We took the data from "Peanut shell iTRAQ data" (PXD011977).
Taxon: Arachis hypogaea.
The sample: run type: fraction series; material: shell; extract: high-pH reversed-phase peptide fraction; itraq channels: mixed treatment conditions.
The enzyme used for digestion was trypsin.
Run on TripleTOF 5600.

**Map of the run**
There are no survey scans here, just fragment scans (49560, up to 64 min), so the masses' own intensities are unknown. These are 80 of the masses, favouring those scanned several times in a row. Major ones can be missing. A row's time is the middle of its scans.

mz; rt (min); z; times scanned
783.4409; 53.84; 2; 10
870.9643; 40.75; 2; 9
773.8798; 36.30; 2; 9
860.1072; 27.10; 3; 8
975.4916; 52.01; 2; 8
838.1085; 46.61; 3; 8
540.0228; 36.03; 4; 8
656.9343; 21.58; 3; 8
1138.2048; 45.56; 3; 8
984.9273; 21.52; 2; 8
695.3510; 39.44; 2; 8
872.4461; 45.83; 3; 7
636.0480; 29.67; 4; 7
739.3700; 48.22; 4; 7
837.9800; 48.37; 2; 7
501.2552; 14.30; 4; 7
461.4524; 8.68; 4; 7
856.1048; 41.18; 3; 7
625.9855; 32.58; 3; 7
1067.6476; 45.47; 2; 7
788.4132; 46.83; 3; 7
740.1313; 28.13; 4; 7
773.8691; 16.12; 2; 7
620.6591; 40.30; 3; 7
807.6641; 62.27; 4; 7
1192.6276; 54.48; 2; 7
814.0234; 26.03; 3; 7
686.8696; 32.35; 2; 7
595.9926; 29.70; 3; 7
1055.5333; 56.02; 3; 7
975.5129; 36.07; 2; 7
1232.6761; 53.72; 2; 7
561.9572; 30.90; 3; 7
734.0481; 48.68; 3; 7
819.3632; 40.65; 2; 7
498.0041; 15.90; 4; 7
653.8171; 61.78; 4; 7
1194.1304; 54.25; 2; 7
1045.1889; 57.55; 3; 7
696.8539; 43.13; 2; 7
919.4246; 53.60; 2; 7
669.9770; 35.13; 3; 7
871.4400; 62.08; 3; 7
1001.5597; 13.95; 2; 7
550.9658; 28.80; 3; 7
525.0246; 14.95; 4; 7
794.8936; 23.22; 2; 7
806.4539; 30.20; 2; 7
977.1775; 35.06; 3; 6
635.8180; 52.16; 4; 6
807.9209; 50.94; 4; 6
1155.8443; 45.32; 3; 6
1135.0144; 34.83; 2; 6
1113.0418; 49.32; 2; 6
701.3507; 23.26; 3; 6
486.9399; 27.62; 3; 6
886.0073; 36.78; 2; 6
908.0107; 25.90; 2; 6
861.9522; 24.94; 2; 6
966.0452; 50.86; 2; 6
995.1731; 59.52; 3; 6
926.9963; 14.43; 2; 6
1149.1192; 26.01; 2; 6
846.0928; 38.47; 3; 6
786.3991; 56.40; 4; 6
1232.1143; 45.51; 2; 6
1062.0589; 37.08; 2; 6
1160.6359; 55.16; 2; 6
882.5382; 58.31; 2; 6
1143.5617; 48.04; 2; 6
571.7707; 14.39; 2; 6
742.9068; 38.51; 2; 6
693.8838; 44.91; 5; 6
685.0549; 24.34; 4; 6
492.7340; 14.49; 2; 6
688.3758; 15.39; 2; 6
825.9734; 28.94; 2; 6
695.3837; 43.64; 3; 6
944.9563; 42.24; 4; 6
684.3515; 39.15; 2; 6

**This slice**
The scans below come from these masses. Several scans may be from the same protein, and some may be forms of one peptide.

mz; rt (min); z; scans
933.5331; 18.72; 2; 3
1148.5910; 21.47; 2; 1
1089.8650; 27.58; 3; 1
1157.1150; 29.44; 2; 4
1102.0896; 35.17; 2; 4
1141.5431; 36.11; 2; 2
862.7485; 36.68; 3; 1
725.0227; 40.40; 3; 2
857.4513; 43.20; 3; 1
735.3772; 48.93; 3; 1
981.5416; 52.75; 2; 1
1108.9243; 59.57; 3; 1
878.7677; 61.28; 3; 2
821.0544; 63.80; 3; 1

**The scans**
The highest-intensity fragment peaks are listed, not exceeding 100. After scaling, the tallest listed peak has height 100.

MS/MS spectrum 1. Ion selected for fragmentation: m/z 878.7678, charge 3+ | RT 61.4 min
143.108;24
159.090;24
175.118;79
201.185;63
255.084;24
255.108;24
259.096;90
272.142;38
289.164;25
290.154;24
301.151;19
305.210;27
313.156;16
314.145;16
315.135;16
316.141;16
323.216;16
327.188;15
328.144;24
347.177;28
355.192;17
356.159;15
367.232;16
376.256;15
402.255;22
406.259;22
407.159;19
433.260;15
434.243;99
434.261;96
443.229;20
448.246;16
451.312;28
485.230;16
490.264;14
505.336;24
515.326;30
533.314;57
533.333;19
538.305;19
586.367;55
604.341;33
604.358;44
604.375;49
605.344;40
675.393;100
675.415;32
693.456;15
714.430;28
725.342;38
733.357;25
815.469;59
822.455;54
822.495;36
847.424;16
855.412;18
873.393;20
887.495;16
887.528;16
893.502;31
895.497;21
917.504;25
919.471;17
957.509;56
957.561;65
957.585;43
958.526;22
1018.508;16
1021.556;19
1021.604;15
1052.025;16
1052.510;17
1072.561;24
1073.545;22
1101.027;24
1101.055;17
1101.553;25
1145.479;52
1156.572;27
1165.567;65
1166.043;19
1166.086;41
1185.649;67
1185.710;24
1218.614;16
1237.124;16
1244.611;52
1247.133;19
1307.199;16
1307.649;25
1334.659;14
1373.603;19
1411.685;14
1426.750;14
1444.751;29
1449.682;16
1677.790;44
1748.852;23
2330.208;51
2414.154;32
Peak labels: no assignments
Proposed peptide: unknown

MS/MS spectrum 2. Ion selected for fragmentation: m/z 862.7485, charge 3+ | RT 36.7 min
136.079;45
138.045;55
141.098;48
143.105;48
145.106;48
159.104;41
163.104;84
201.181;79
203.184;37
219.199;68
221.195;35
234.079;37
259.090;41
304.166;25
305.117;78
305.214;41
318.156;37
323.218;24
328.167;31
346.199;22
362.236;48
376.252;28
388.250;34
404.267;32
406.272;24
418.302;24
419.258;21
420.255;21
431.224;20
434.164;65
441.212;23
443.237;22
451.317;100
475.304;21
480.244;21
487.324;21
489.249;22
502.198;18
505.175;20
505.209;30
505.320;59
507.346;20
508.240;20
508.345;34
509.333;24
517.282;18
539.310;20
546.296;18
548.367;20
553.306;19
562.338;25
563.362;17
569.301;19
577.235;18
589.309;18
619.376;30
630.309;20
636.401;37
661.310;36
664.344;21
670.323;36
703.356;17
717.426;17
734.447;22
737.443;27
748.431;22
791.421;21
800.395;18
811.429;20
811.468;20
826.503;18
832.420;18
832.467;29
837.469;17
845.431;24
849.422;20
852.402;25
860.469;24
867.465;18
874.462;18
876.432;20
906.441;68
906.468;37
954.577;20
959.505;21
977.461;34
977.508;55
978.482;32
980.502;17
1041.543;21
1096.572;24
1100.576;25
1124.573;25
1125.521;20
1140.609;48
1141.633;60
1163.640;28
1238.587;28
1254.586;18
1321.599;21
Peak labels: 451.317 y1 +K(itraq8); 508.345 y2 +G; 636.401 y4 +GA; 737.443 y5 +T; 1100.576 y8 +FSE; 406.272 b1 +(itraq8)-T; 505.320 b2 +V; 562.338 b3 +G; 619.376 b4 +G; 791.421 b6 +GD; 906.441 b7 +D; 977.461 b8 +A; 1124.573 b9 +F; 1238.587 b10 +N; 832.420 y13-NH3++; 487.324 b2-H2O; 959.505 b8-H2O; 1321.599 b11-H2O; 305.214 cleaved tag
Proposed peptide: (itraq8)-TVGGGDDAFNTFFSETGAGK(itraq8)
Confidence: 99%
Protein: Tubulin alpha chain (Ahy_A07g033303, A0A445BU13)

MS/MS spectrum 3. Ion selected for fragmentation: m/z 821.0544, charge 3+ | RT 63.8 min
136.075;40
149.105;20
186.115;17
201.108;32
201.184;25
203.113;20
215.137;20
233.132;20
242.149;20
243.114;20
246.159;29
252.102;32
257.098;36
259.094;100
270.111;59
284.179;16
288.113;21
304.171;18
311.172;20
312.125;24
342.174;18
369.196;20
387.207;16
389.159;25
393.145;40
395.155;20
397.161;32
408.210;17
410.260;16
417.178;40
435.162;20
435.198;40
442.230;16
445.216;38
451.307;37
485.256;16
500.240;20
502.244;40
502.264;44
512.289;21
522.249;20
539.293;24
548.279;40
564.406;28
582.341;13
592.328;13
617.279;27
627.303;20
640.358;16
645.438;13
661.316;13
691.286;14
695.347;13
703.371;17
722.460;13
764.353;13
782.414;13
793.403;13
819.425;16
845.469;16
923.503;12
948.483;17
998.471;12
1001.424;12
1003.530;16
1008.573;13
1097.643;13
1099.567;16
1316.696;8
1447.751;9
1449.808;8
Peak labels: no assignments
Proposed peptide: no reliable match

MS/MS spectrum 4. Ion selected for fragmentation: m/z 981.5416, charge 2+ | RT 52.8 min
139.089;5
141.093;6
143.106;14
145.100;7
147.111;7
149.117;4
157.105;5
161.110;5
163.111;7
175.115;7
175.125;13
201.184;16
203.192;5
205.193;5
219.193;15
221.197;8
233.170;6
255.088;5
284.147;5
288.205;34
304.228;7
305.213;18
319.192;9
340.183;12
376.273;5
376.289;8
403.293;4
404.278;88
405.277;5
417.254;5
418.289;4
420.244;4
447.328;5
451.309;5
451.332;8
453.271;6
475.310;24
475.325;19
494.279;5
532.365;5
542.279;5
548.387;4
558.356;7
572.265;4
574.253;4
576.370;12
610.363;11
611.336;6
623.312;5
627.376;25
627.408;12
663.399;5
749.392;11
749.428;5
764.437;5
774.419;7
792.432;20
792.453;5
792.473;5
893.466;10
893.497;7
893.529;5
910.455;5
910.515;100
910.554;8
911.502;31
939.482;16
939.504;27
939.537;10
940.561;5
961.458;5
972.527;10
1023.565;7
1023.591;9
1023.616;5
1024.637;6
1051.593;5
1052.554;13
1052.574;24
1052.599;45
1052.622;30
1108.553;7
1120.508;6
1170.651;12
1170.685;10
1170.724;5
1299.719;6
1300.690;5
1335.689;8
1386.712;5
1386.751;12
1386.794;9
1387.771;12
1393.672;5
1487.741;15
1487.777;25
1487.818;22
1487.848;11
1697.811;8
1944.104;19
Peak labels: 175.115 y1 +R; 288.205 y2 +I; 417.254 y3 +E; 627.376 y5 +PI; 910.515 y7 +PW; 1023.591 y8 +I; 1170.651 y9 +F; 1299.719 y10 +E; 1386.751 y11 +S; 1487.777 y12 +T; 404.278 b1 +(itraq8)-V; 475.325 b2 +A; 576.370 b3 +T; 663.399 b4 +S; 792.432 b5 +E; 939.504 b6 +F; 1052.599 b7 +I; 1335.689 b9 +PW; 157.105 y1-H2O; 610.363 y5-NH3; 893.497 y7-NH3; 558.356 b3-H2O; 774.419 b5-H2O; 376.289 a1; 447.328 a2; 548.387 a3; 764.437 a5; 911.502 a6; 972.527 parent-H2O++; 340.183 internal-PIE; 453.271 internal-PIEI; 494.279 internal-IPWP; 623.312 internal-PWPIE; 305.213 cleaved tag; 405.277 b1 iso1; 1387.771 y11 iso1
Proposed peptide: (itraq8)-VATSEFIPWPIEIR
Confidence: 99%
Protein: acyl-CoA hydrolase (Ahy_A04g018271, A0A445DDC6)

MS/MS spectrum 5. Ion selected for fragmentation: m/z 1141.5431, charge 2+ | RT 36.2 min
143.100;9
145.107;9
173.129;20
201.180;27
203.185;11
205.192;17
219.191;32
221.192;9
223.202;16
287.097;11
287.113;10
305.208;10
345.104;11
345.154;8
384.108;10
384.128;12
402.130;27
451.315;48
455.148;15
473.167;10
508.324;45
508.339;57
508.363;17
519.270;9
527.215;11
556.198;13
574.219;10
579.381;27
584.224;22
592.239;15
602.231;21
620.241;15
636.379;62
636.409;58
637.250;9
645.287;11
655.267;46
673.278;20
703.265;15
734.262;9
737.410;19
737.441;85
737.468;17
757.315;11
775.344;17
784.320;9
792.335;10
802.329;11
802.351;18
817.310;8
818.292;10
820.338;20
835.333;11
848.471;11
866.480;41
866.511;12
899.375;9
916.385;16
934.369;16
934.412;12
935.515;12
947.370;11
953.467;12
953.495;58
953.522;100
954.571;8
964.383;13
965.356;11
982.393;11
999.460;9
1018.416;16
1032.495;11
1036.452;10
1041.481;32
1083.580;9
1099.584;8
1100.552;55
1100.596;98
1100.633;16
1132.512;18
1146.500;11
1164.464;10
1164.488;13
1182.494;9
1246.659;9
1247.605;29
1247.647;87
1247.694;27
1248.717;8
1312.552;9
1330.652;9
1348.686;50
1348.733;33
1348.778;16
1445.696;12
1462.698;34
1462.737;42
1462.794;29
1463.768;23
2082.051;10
Compared with scan 2, this peptide measures about 304.15 Da lighter. The peaks in common include scan 2's y1, y2, y4, y5 and y8.
Peak labels: 451.315 y1 +K(itraq8); 508.339 y2 +G; 579.381 y3 +A; 636.409 y4 +G; 737.441 y5 +T; 866.480 y6 +E; 953.522 y7 +S; 1100.596 y8 +F; 1247.647 y9 +F; 1348.686 y10 +T; 1462.737 y11 +N; 1041.481 y18++; 602.231 b7; 673.278 b8 +A; 820.338 b9 +F; 934.369 b10 +N; 1182.494 b12 +TF; 848.471 y6-H2O; 935.515 y7-H2O; 1083.580 y8-NH3; 1330.652 y10-H2O; 1445.696 y11-NH3; 1032.495 y18-H2O++; 584.224 b7-H2O; 655.267 b8-H2O; 802.329 b9-H2O; 916.385 b10-H2O; 1018.416 b11-NH3; 1164.488 b12-H2O; 1312.552 b13-NH3; 173.129 a2; 645.287 a8; 1132.512 parent-H2O++; 287.097 internal-GGGD; 345.104 internal-GGDD; 305.208 cleaved tag
Proposed peptide: TVGGGDDAFNTFFSETGAGK(itraq8)
Confidence: 99%
Protein: Tubulin alpha chain (Ahy_A07g033303, A0A445BU13)

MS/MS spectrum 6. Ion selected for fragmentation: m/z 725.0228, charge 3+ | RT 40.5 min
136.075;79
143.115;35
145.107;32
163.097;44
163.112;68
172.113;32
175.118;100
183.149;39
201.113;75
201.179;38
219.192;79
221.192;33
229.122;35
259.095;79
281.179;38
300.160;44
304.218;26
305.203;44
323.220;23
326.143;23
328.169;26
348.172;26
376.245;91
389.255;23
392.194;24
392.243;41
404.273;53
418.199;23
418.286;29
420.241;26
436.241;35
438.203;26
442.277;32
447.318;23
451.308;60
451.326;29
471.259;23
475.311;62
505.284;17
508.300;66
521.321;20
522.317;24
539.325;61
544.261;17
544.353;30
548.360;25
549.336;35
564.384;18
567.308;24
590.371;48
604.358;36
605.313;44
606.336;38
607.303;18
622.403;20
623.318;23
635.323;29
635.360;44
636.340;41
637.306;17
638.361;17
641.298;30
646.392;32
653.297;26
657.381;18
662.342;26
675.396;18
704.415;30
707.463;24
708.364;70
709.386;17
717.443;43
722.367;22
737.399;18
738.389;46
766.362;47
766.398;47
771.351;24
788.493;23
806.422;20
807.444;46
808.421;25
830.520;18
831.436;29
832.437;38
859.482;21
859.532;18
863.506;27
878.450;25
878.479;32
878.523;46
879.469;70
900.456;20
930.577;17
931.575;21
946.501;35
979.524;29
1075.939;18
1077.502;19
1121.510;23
Peak labels: 175.118 y1 +R; 508.300 y4 +VFS; 637.306 y5 +E; 708.364 y6 +A; 807.444 y7 +V; 878.479 y8 +A; 979.524 y9 +T; 376.245 b1 +(itraq8)-A; 475.311 b2 +V; 635.360 b3 +C(cam); 766.398 b4 +M; 879.469 b5 +I; 392.194 y3-NH3; 447.318 a2; 738.389 a4; 300.160 internal-VAE
Proposed peptide: (itraq8)-AVC(cam)MISNNTAVAEVFSR
Confidence: 99%
Protein: a variant or close relative of Tubulin alpha chain (Ahy_A07g033303, A0A445BU13)

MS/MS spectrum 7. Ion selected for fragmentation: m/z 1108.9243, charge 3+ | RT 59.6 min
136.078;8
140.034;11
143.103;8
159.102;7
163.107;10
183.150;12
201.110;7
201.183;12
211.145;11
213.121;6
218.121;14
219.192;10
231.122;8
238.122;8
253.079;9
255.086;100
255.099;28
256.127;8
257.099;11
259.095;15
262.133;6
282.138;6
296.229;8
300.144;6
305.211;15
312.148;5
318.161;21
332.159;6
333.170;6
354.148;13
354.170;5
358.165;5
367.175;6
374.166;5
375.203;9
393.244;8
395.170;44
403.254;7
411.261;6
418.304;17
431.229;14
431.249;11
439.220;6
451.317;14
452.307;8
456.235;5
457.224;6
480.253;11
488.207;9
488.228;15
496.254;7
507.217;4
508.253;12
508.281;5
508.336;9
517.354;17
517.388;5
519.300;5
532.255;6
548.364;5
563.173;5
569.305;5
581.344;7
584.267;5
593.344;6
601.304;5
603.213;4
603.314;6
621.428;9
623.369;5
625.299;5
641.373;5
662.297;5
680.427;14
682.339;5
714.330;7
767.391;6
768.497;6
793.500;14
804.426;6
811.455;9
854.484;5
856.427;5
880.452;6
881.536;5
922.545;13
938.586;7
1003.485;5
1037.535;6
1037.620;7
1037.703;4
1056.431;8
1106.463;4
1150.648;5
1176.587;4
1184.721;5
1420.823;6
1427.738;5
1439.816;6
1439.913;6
Peak labels: 451.317 y1 +K(itraq8); 508.336 y2 +G; 621.428 y3 +L; 768.497 y4 +F; 938.586 y6 +GL; 1037.703 y7 +V; 1184.721 y8 +F; 1439.816 y11 +PSA; 418.304 b1 +(itraq8)-I; 517.354 b2 +V; 680.427 b3 +Y; 793.500 b4 +I; 922.545 b5 +E; 1037.620 b6 +D; 1427.738 b9 +M(ox)NE; 136.078 Imm-Y; 305.211 cleaved tag
Proposed peptide: (itraq8)-IVYIEDM(ox)NEGLESAPSAFVGLFLGK(itraq8) selected as M+1
Confidence: 90%
Not ruled out: (itraq8)-IVYIEDM(ox)N(deam)EGLESAPSAFVGLFLGK(itraq8) - 5%
A deamidated peptide is hard to tell from a heavier isotope of the unmodified one.
Protein: Enoyl reductase (ER) domain-containing protein (Ahy_A04g017086, A0A445D9V6)

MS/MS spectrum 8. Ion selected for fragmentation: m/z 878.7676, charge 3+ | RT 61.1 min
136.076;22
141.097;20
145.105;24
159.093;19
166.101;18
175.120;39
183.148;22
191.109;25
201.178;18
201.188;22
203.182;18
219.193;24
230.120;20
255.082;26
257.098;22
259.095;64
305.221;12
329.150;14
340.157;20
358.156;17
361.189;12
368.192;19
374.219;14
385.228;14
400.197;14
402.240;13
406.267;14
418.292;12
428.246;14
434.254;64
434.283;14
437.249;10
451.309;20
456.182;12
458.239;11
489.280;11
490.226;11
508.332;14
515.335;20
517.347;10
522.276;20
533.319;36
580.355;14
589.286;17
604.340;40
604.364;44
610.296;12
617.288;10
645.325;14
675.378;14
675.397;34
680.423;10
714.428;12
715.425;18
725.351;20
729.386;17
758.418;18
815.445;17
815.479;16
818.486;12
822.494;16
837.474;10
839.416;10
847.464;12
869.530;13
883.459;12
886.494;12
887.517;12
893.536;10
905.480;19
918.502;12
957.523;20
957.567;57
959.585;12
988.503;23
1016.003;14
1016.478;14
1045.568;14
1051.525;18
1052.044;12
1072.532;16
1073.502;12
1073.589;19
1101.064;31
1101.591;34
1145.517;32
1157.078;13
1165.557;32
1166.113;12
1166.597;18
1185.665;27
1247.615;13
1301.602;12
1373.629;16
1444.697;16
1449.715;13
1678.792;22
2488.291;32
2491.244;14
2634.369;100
Peak labels: no assignments
Proposed peptide: no reliable match

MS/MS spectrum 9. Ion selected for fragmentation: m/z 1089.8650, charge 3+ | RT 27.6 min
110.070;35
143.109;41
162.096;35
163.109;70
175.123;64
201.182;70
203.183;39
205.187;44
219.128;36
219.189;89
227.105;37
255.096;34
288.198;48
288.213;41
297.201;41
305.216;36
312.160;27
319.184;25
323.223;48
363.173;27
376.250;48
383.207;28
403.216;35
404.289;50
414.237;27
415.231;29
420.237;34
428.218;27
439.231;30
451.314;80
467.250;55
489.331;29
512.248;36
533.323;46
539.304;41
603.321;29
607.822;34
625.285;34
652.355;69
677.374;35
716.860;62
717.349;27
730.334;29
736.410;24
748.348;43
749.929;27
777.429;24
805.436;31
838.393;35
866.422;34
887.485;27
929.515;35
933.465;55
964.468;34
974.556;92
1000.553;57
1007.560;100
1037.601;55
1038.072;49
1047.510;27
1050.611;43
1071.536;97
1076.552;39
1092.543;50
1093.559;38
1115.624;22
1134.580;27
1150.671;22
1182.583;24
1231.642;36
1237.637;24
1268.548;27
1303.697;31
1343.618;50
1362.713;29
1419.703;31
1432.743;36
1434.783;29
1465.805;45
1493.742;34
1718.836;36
Peak labels: 451.314 y1 +K(itraq8); 887.485 y5; 1071.536 y7 +PS; 376.250 b1 +(itraq8)-A; 539.304 b2 +Y; 805.436 b4 +HE; 403.216 b4++; 933.465 b5 +Q; 467.250 b5++; 1303.697 b9; 652.355 b9++; 1432.743 b10 +E; 716.860 b10++; 1007.560 y7-CH4SO; 1182.583 y8-H2O; 607.822 b8-H2O++; 777.429 a4; 110.070 Imm-H; 305.216 cleaved tag; 717.349 b10++ iso1
Proposed peptide: (itraq8)-AYHEQLSVAEITNSAFEPSSMM(ox)AK(itraq8) selected as M+2
Confidence: 50%
Not ruled out: (itraq8)-AYHEQLSVAEITNSAFEPSSM(ox)MAK(itraq8) selected as M+2 - 30%; (itraq8)-AYHEQLSVAEITN(deam)SAFEPSSM(ox)MAK(itraq8) selected as M+1 - 10%
Protein: Tubulin alpha chain (Ahy_A07g033303, A0A445BU13)

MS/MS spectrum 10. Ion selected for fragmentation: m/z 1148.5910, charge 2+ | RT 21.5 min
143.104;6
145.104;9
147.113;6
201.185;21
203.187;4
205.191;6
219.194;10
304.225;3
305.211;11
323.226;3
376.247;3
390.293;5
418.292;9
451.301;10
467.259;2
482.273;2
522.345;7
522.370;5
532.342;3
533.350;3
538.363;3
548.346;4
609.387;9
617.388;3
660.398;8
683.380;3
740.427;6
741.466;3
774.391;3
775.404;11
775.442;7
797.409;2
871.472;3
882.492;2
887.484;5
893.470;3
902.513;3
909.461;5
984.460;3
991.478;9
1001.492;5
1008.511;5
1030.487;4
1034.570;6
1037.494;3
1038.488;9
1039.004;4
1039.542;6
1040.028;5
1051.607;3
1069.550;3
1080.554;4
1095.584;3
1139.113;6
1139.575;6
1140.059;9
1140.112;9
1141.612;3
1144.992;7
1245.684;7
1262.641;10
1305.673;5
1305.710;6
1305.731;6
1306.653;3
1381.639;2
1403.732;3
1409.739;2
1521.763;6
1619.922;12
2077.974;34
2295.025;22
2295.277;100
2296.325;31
Peak labels: 451.301 y1 +K(itraq8); 522.345 y2 +A; 609.387 y3 +S; 740.427 y4 +M; 887.484 y5 +F; 1034.570 y6 +F; 1305.710 y8 +RD; 1521.763 y10 +TD; 418.292 b1 +(itraq8)-I; 532.342 b2 +N; 660.398 b3 +Q; 775.442 b4 +D; 991.478 b6 +TD; 1262.641 b8 +RD; 1409.739 b9 +F; 1403.732 y9-NH3; 390.293 a1; 1139.575 parent-H2O++; 1140.059 parent-NH3++; 305.211 cleaved tag
Proposed peptide: (itraq8)-INQDTDRDFFMSAK(itraq8)
Confidence: 99%
Protein: ATP-dependent Clp protease proteolytic subunit (DS421_19g648760, A0A6B9V8I4)

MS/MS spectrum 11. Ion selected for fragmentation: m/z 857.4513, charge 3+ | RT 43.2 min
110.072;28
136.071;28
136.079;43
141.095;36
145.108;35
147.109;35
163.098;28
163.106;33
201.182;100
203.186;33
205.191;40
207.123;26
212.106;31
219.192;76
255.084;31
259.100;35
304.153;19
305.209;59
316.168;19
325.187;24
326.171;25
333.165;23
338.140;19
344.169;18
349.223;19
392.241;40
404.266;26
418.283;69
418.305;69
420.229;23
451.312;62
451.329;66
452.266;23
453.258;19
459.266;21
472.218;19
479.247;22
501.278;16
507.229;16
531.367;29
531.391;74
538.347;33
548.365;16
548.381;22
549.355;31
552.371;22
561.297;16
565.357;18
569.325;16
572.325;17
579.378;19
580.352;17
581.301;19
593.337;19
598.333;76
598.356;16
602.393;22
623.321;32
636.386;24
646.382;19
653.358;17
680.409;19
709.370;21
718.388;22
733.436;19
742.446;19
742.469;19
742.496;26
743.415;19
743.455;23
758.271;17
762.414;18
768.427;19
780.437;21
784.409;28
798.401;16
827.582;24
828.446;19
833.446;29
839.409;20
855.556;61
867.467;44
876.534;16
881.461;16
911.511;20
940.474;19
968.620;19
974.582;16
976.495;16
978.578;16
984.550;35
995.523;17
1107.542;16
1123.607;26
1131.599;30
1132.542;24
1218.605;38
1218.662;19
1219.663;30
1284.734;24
Peak labels: 451.312 y1 +K(itraq8); 580.352 y2 +E; 709.370 y3 +E; 780.437 y4 +A; 867.467 y5 +S; 995.523 y6 +Q; 1123.607 y8 +GA; 418.305 b1 +(itraq8)-L; 531.391 b2 +L; 742.469 b4 +PN; 855.556 b5 +L; 968.620 b6 +L; 1284.734 b9 +MQG; 762.414 y4-H2O; 305.209 cleaved tag
Proposed peptide: (itraq8)-LLPNLLMQGYGAQSAEEK(itraq8)
Confidence: 99%
Protein: Kinesin-like protein (Ahy_B01g055676, A0A445AWS3)

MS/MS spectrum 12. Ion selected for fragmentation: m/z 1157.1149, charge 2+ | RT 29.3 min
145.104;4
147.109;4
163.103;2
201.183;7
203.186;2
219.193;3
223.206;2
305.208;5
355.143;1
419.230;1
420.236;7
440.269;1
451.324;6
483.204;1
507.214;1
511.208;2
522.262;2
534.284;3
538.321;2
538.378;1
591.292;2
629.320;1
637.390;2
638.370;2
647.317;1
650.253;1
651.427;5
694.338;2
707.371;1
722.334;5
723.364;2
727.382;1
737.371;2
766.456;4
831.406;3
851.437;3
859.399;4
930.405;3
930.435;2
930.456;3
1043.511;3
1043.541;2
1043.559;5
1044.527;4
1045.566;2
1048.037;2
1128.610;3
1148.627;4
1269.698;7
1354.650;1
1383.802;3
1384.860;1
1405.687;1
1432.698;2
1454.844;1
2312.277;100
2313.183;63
Peak labels: 451.324 y1 +K(itraq8); 651.427 y3 +LS; 766.456 y4 +D; 1044.527 y6 +YD; 1383.802 y9 +LII; 1454.844 y10 +A; 420.236 b1 +(itraq8)-D; 534.284 b2 +N; 591.292 b3 +G; 722.334 b4 +M; 859.399 b5 +H; 930.435 b6 +A; 1043.511 b7 +L; 522.262 b7++; 1269.698 b9 +II; 1432.698 b10 +Y; 694.338 a4; 831.406 a5; 1148.627 parent-NH3++; 305.208 cleaved tag
Proposed peptide: (itraq8)-DNGMHALIIYDDLSK(itraq8)
Confidence: 99%
Protein: ATP synthase subunit alpha (atp1, A0A8F2YUP9)

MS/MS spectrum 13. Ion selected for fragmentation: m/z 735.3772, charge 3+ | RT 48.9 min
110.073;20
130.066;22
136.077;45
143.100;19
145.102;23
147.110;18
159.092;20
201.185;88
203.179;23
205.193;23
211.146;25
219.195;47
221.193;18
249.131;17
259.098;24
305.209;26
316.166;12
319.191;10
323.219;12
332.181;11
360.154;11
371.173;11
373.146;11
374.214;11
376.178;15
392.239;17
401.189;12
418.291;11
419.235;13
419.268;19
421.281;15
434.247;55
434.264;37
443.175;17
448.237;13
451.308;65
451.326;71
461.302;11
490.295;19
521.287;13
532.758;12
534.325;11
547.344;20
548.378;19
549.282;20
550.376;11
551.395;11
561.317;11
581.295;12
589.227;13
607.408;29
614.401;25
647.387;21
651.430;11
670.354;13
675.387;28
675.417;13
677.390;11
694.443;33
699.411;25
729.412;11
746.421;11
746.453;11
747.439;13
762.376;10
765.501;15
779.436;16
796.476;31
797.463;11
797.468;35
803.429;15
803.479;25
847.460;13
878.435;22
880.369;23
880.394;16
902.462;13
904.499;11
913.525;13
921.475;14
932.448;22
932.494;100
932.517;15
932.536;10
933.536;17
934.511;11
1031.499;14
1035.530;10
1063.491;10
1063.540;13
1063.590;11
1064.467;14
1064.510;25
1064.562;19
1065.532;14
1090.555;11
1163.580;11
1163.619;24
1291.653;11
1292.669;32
Peak labels: 451.326 y1 +K(itraq8); 550.376 y2 +V; 607.408 y3 +G; 694.443 y4 +S; 765.501 y5 +A; 521.287 y7++ +EF; 729.412 y11++; 434.247 b1 +(itraq8)-E; 547.344 b2 +I; 675.387 b3 +Q; 746.421 b4 +A; 803.479 b5 +G; 932.494 b6 +E; 1063.540 b7 +M; 1291.653 b9 +VE; 677.390 y4-NH3; 747.439 y5-H2O; 647.387 a3; 904.499 a6; 360.154 internal-EMV; 305.209 cleaved tag; 1292.669 b9 iso1
Proposed peptide: (itraq8)-EIQAGEMVEFASGVK(itraq8) selected as M+1
Confidence: 75%
Not ruled out: anything else - 25%
Protein: ATP synthase subunit alpha (atp1, A0A8F2YUP9), if the peptide is right

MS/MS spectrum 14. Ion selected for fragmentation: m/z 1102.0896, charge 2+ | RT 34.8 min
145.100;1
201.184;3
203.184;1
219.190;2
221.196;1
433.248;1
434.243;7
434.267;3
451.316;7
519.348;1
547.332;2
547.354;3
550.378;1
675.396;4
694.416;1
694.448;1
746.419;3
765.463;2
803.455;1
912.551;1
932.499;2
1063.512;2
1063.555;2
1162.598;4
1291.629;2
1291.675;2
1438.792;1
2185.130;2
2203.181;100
Peak labels: 451.316 y1 +K(itraq8); 550.378 y2 +V; 694.448 y4 +SG; 765.463 y5 +A; 912.551 y6 +F; 434.243 b1 +(itraq8)-E; 547.332 b2 +I; 675.396 b3 +Q; 746.419 b4 +A; 803.455 b5 +G; 932.499 b6 +E; 1063.555 b7 +M; 1162.598 b8 +V; 1291.629 b9 +E; 519.348 a2; 2203.181 parent
Proposed peptide: (itraq8)-EIQAGEMVEFASGVK(itraq8)
Confidence: 99%
Protein: ATP synthase subunit alpha (atp1, A0A8F2YUP9)

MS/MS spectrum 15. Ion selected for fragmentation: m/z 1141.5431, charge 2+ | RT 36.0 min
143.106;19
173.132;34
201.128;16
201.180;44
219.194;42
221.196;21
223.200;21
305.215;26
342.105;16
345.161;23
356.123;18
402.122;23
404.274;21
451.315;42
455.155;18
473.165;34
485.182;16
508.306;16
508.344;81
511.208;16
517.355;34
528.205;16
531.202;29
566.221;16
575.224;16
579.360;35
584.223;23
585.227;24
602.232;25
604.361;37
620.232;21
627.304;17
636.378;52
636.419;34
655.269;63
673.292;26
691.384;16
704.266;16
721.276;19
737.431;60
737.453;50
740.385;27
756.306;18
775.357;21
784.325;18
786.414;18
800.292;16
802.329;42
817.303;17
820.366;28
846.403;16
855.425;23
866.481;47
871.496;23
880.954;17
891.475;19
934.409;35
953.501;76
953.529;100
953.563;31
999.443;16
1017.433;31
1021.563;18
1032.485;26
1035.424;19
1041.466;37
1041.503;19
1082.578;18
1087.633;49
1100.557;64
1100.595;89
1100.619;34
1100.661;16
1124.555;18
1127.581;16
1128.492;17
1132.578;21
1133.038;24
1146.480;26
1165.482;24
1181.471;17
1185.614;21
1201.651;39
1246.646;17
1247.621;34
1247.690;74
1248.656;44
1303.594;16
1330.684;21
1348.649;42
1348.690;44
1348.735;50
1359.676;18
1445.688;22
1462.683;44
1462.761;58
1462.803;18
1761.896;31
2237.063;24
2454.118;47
The same precursor as scan 5 and at about the same time. Shared peaks include that scan's y2, y5, y6, y7, y8, y10, y11 and y18++.
Peak labels: 451.315 y1 +K(itraq8); 508.344 y2 +G; 579.360 y3 +A; 636.378 y4 +G; 737.453 y5 +T; 866.481 y6 +E; 953.529 y7 +S; 1100.595 y8 +F; 1247.690 y9 +F; 1348.690 y10 +T; 1462.761 y11 +N; 1041.503 y18++; 201.128 b2 +TV; 602.232 b7; 673.292 b8 +A; 820.366 b9 +F; 934.409 b10 +N; 1035.424 b11 +T; 1082.578 y8-H2O; 1330.684 y10-H2O; 1445.688 y11-NH3; 1032.485 y18-H2O++; 584.223 b7-H2O; 655.269 b8-H2O; 802.329 b9-H2O; 1017.433 b11-H2O; 1165.482 b12-NH3; 173.132 a2; 1132.578 parent-H2O++; 1133.038 parent-NH3++; 305.215 cleaved tag
Proposed peptide: TVGGGDDAFNTFFSETGAGK(itraq8)
Confidence: 99%
Protein: Tubulin alpha chain (Ahy_A07g033303, A0A445BU13)

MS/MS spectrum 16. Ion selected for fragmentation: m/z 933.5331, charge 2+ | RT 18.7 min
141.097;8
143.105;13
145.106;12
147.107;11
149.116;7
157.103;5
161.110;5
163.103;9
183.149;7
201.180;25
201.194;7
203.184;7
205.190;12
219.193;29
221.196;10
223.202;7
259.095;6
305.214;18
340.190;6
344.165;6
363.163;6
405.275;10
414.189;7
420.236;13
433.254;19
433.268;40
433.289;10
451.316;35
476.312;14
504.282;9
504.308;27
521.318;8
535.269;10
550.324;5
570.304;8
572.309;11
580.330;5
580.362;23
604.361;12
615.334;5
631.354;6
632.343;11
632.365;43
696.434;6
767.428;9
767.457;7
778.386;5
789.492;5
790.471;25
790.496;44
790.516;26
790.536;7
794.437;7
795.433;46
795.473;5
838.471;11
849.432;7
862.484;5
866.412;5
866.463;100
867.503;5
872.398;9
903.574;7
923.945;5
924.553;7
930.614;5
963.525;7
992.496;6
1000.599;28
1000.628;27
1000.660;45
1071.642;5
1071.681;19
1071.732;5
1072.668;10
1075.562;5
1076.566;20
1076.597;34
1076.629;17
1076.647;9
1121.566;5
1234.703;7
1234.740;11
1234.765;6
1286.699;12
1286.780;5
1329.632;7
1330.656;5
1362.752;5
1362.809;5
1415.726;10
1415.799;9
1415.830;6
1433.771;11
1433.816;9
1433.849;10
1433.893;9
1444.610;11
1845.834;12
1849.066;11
Peak labels: 451.316 y1 +K(itraq8); 580.362 y2 +E; 790.496 y4 +PI; 903.574 y5 +L; 1000.628 y6 +P; 1071.681 y7 +A; 1234.740 y8 +Y; 1362.809 y9 +Q; 1433.816 y10 +A; 433.268 b1 +(itraq8)-Q; 504.308 b2 +A; 632.365 b3 +Q; 795.433 b4 +Y; 866.463 b5 +A; 963.525 b6 +P; 1076.597 b7 +L; 1415.799 b10 +PIE; 1415.830 y10-H2O; 615.334 b3-NH3; 778.386 b4-NH3; 849.432 b5-NH3; 405.275 a1; 476.312 a2; 604.361 a3; 767.428 a4; 838.471 a5; 924.553 parent-H2O++; 340.190 internal-PIE; 363.163 internal-AQY; 550.324 internal-PLPIE; 305.214 cleaved tag; 1072.668 y7 iso1
Proposed peptide: (itraq8)-QAQYAPLPIEK(itraq8)
Confidence: 99%
Protein: ATP synthase subunit alpha (atp1, A0A8F2YUP9)

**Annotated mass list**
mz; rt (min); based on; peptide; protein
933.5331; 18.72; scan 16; (itraq8)-QAQYAPLPIEK(itraq8); atp1
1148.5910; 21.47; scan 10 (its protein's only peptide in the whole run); (itraq8)-INQDTDRDFFMSAK(itraq8); ATP-dependent Clp protease proteolytic subunit (A0A6B9V8I4) (rests on one peptide)
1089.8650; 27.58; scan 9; (itraq8)-AYHEQLSVAEITNSAFEPSSMM(ox)AK(itraq8) selected as M+2 (modification uncertain); Tubulin alpha chain (A0A445BU13)
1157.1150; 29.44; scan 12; (itraq8)-DNGMHALIIYDDLSK(itraq8); atp1
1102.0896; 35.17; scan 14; (itraq8)-EIQAGEMVEFASGVK(itraq8); atp1
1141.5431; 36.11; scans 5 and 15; TVGGGDDAFNTFFSETGAGK(itraq8); Tubulin alpha chain (A0A445BU13)
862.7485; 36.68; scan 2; (itraq8)-TVGGGDDAFNTFFSETGAGK(itraq8); Tubulin alpha chain (A0A445BU13)
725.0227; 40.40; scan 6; (itraq8)-AVC(cam)MISNNTAVAEVFSR; a variant or close relative of Tubulin alpha chain (A0A445BU13)
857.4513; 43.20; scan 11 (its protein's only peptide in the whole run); (itraq8)-LLPNLLMQGYGAQSAEEK(itraq8); Kinesin-like protein (A0A445AWS3) (rests on one peptide)
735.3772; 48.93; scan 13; (itraq8)-EIQAGEMVEFASGVK(itraq8) selected as M+1 (uncertain); atp1, if the peptide is right
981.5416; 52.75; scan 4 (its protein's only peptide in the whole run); (itraq8)-VATSEFIPWPIEIR; acyl-CoA hydrolase (A0A445DDC6) (rests on one peptide)
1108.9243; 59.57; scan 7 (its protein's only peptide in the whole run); (itraq8)-IVYIEDM(ox)NEGLESAPSAFVGLFLGK(itraq8) selected as M+1; Enoyl reductase (ER) domain-containing protein (A0A445D9V6) (rests on one peptide)
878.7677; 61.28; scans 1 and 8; unlabelled; -
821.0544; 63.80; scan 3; unlabelled; -

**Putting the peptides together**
- Scans 2, 5, 6, 9 and 15: 3 peptides of Tubulin alpha chain (Ahy_A07g033303, A0A445BU13) or of its close relatives.
- Scans 12, 14 and 16: 3 peptides of ATP synthase subunit alpha (atp1, A0A8F2YUP9). These scans cover residues 48-62, 262-276 and 433-443 of its 507 residues. Scan 13 may belong here too.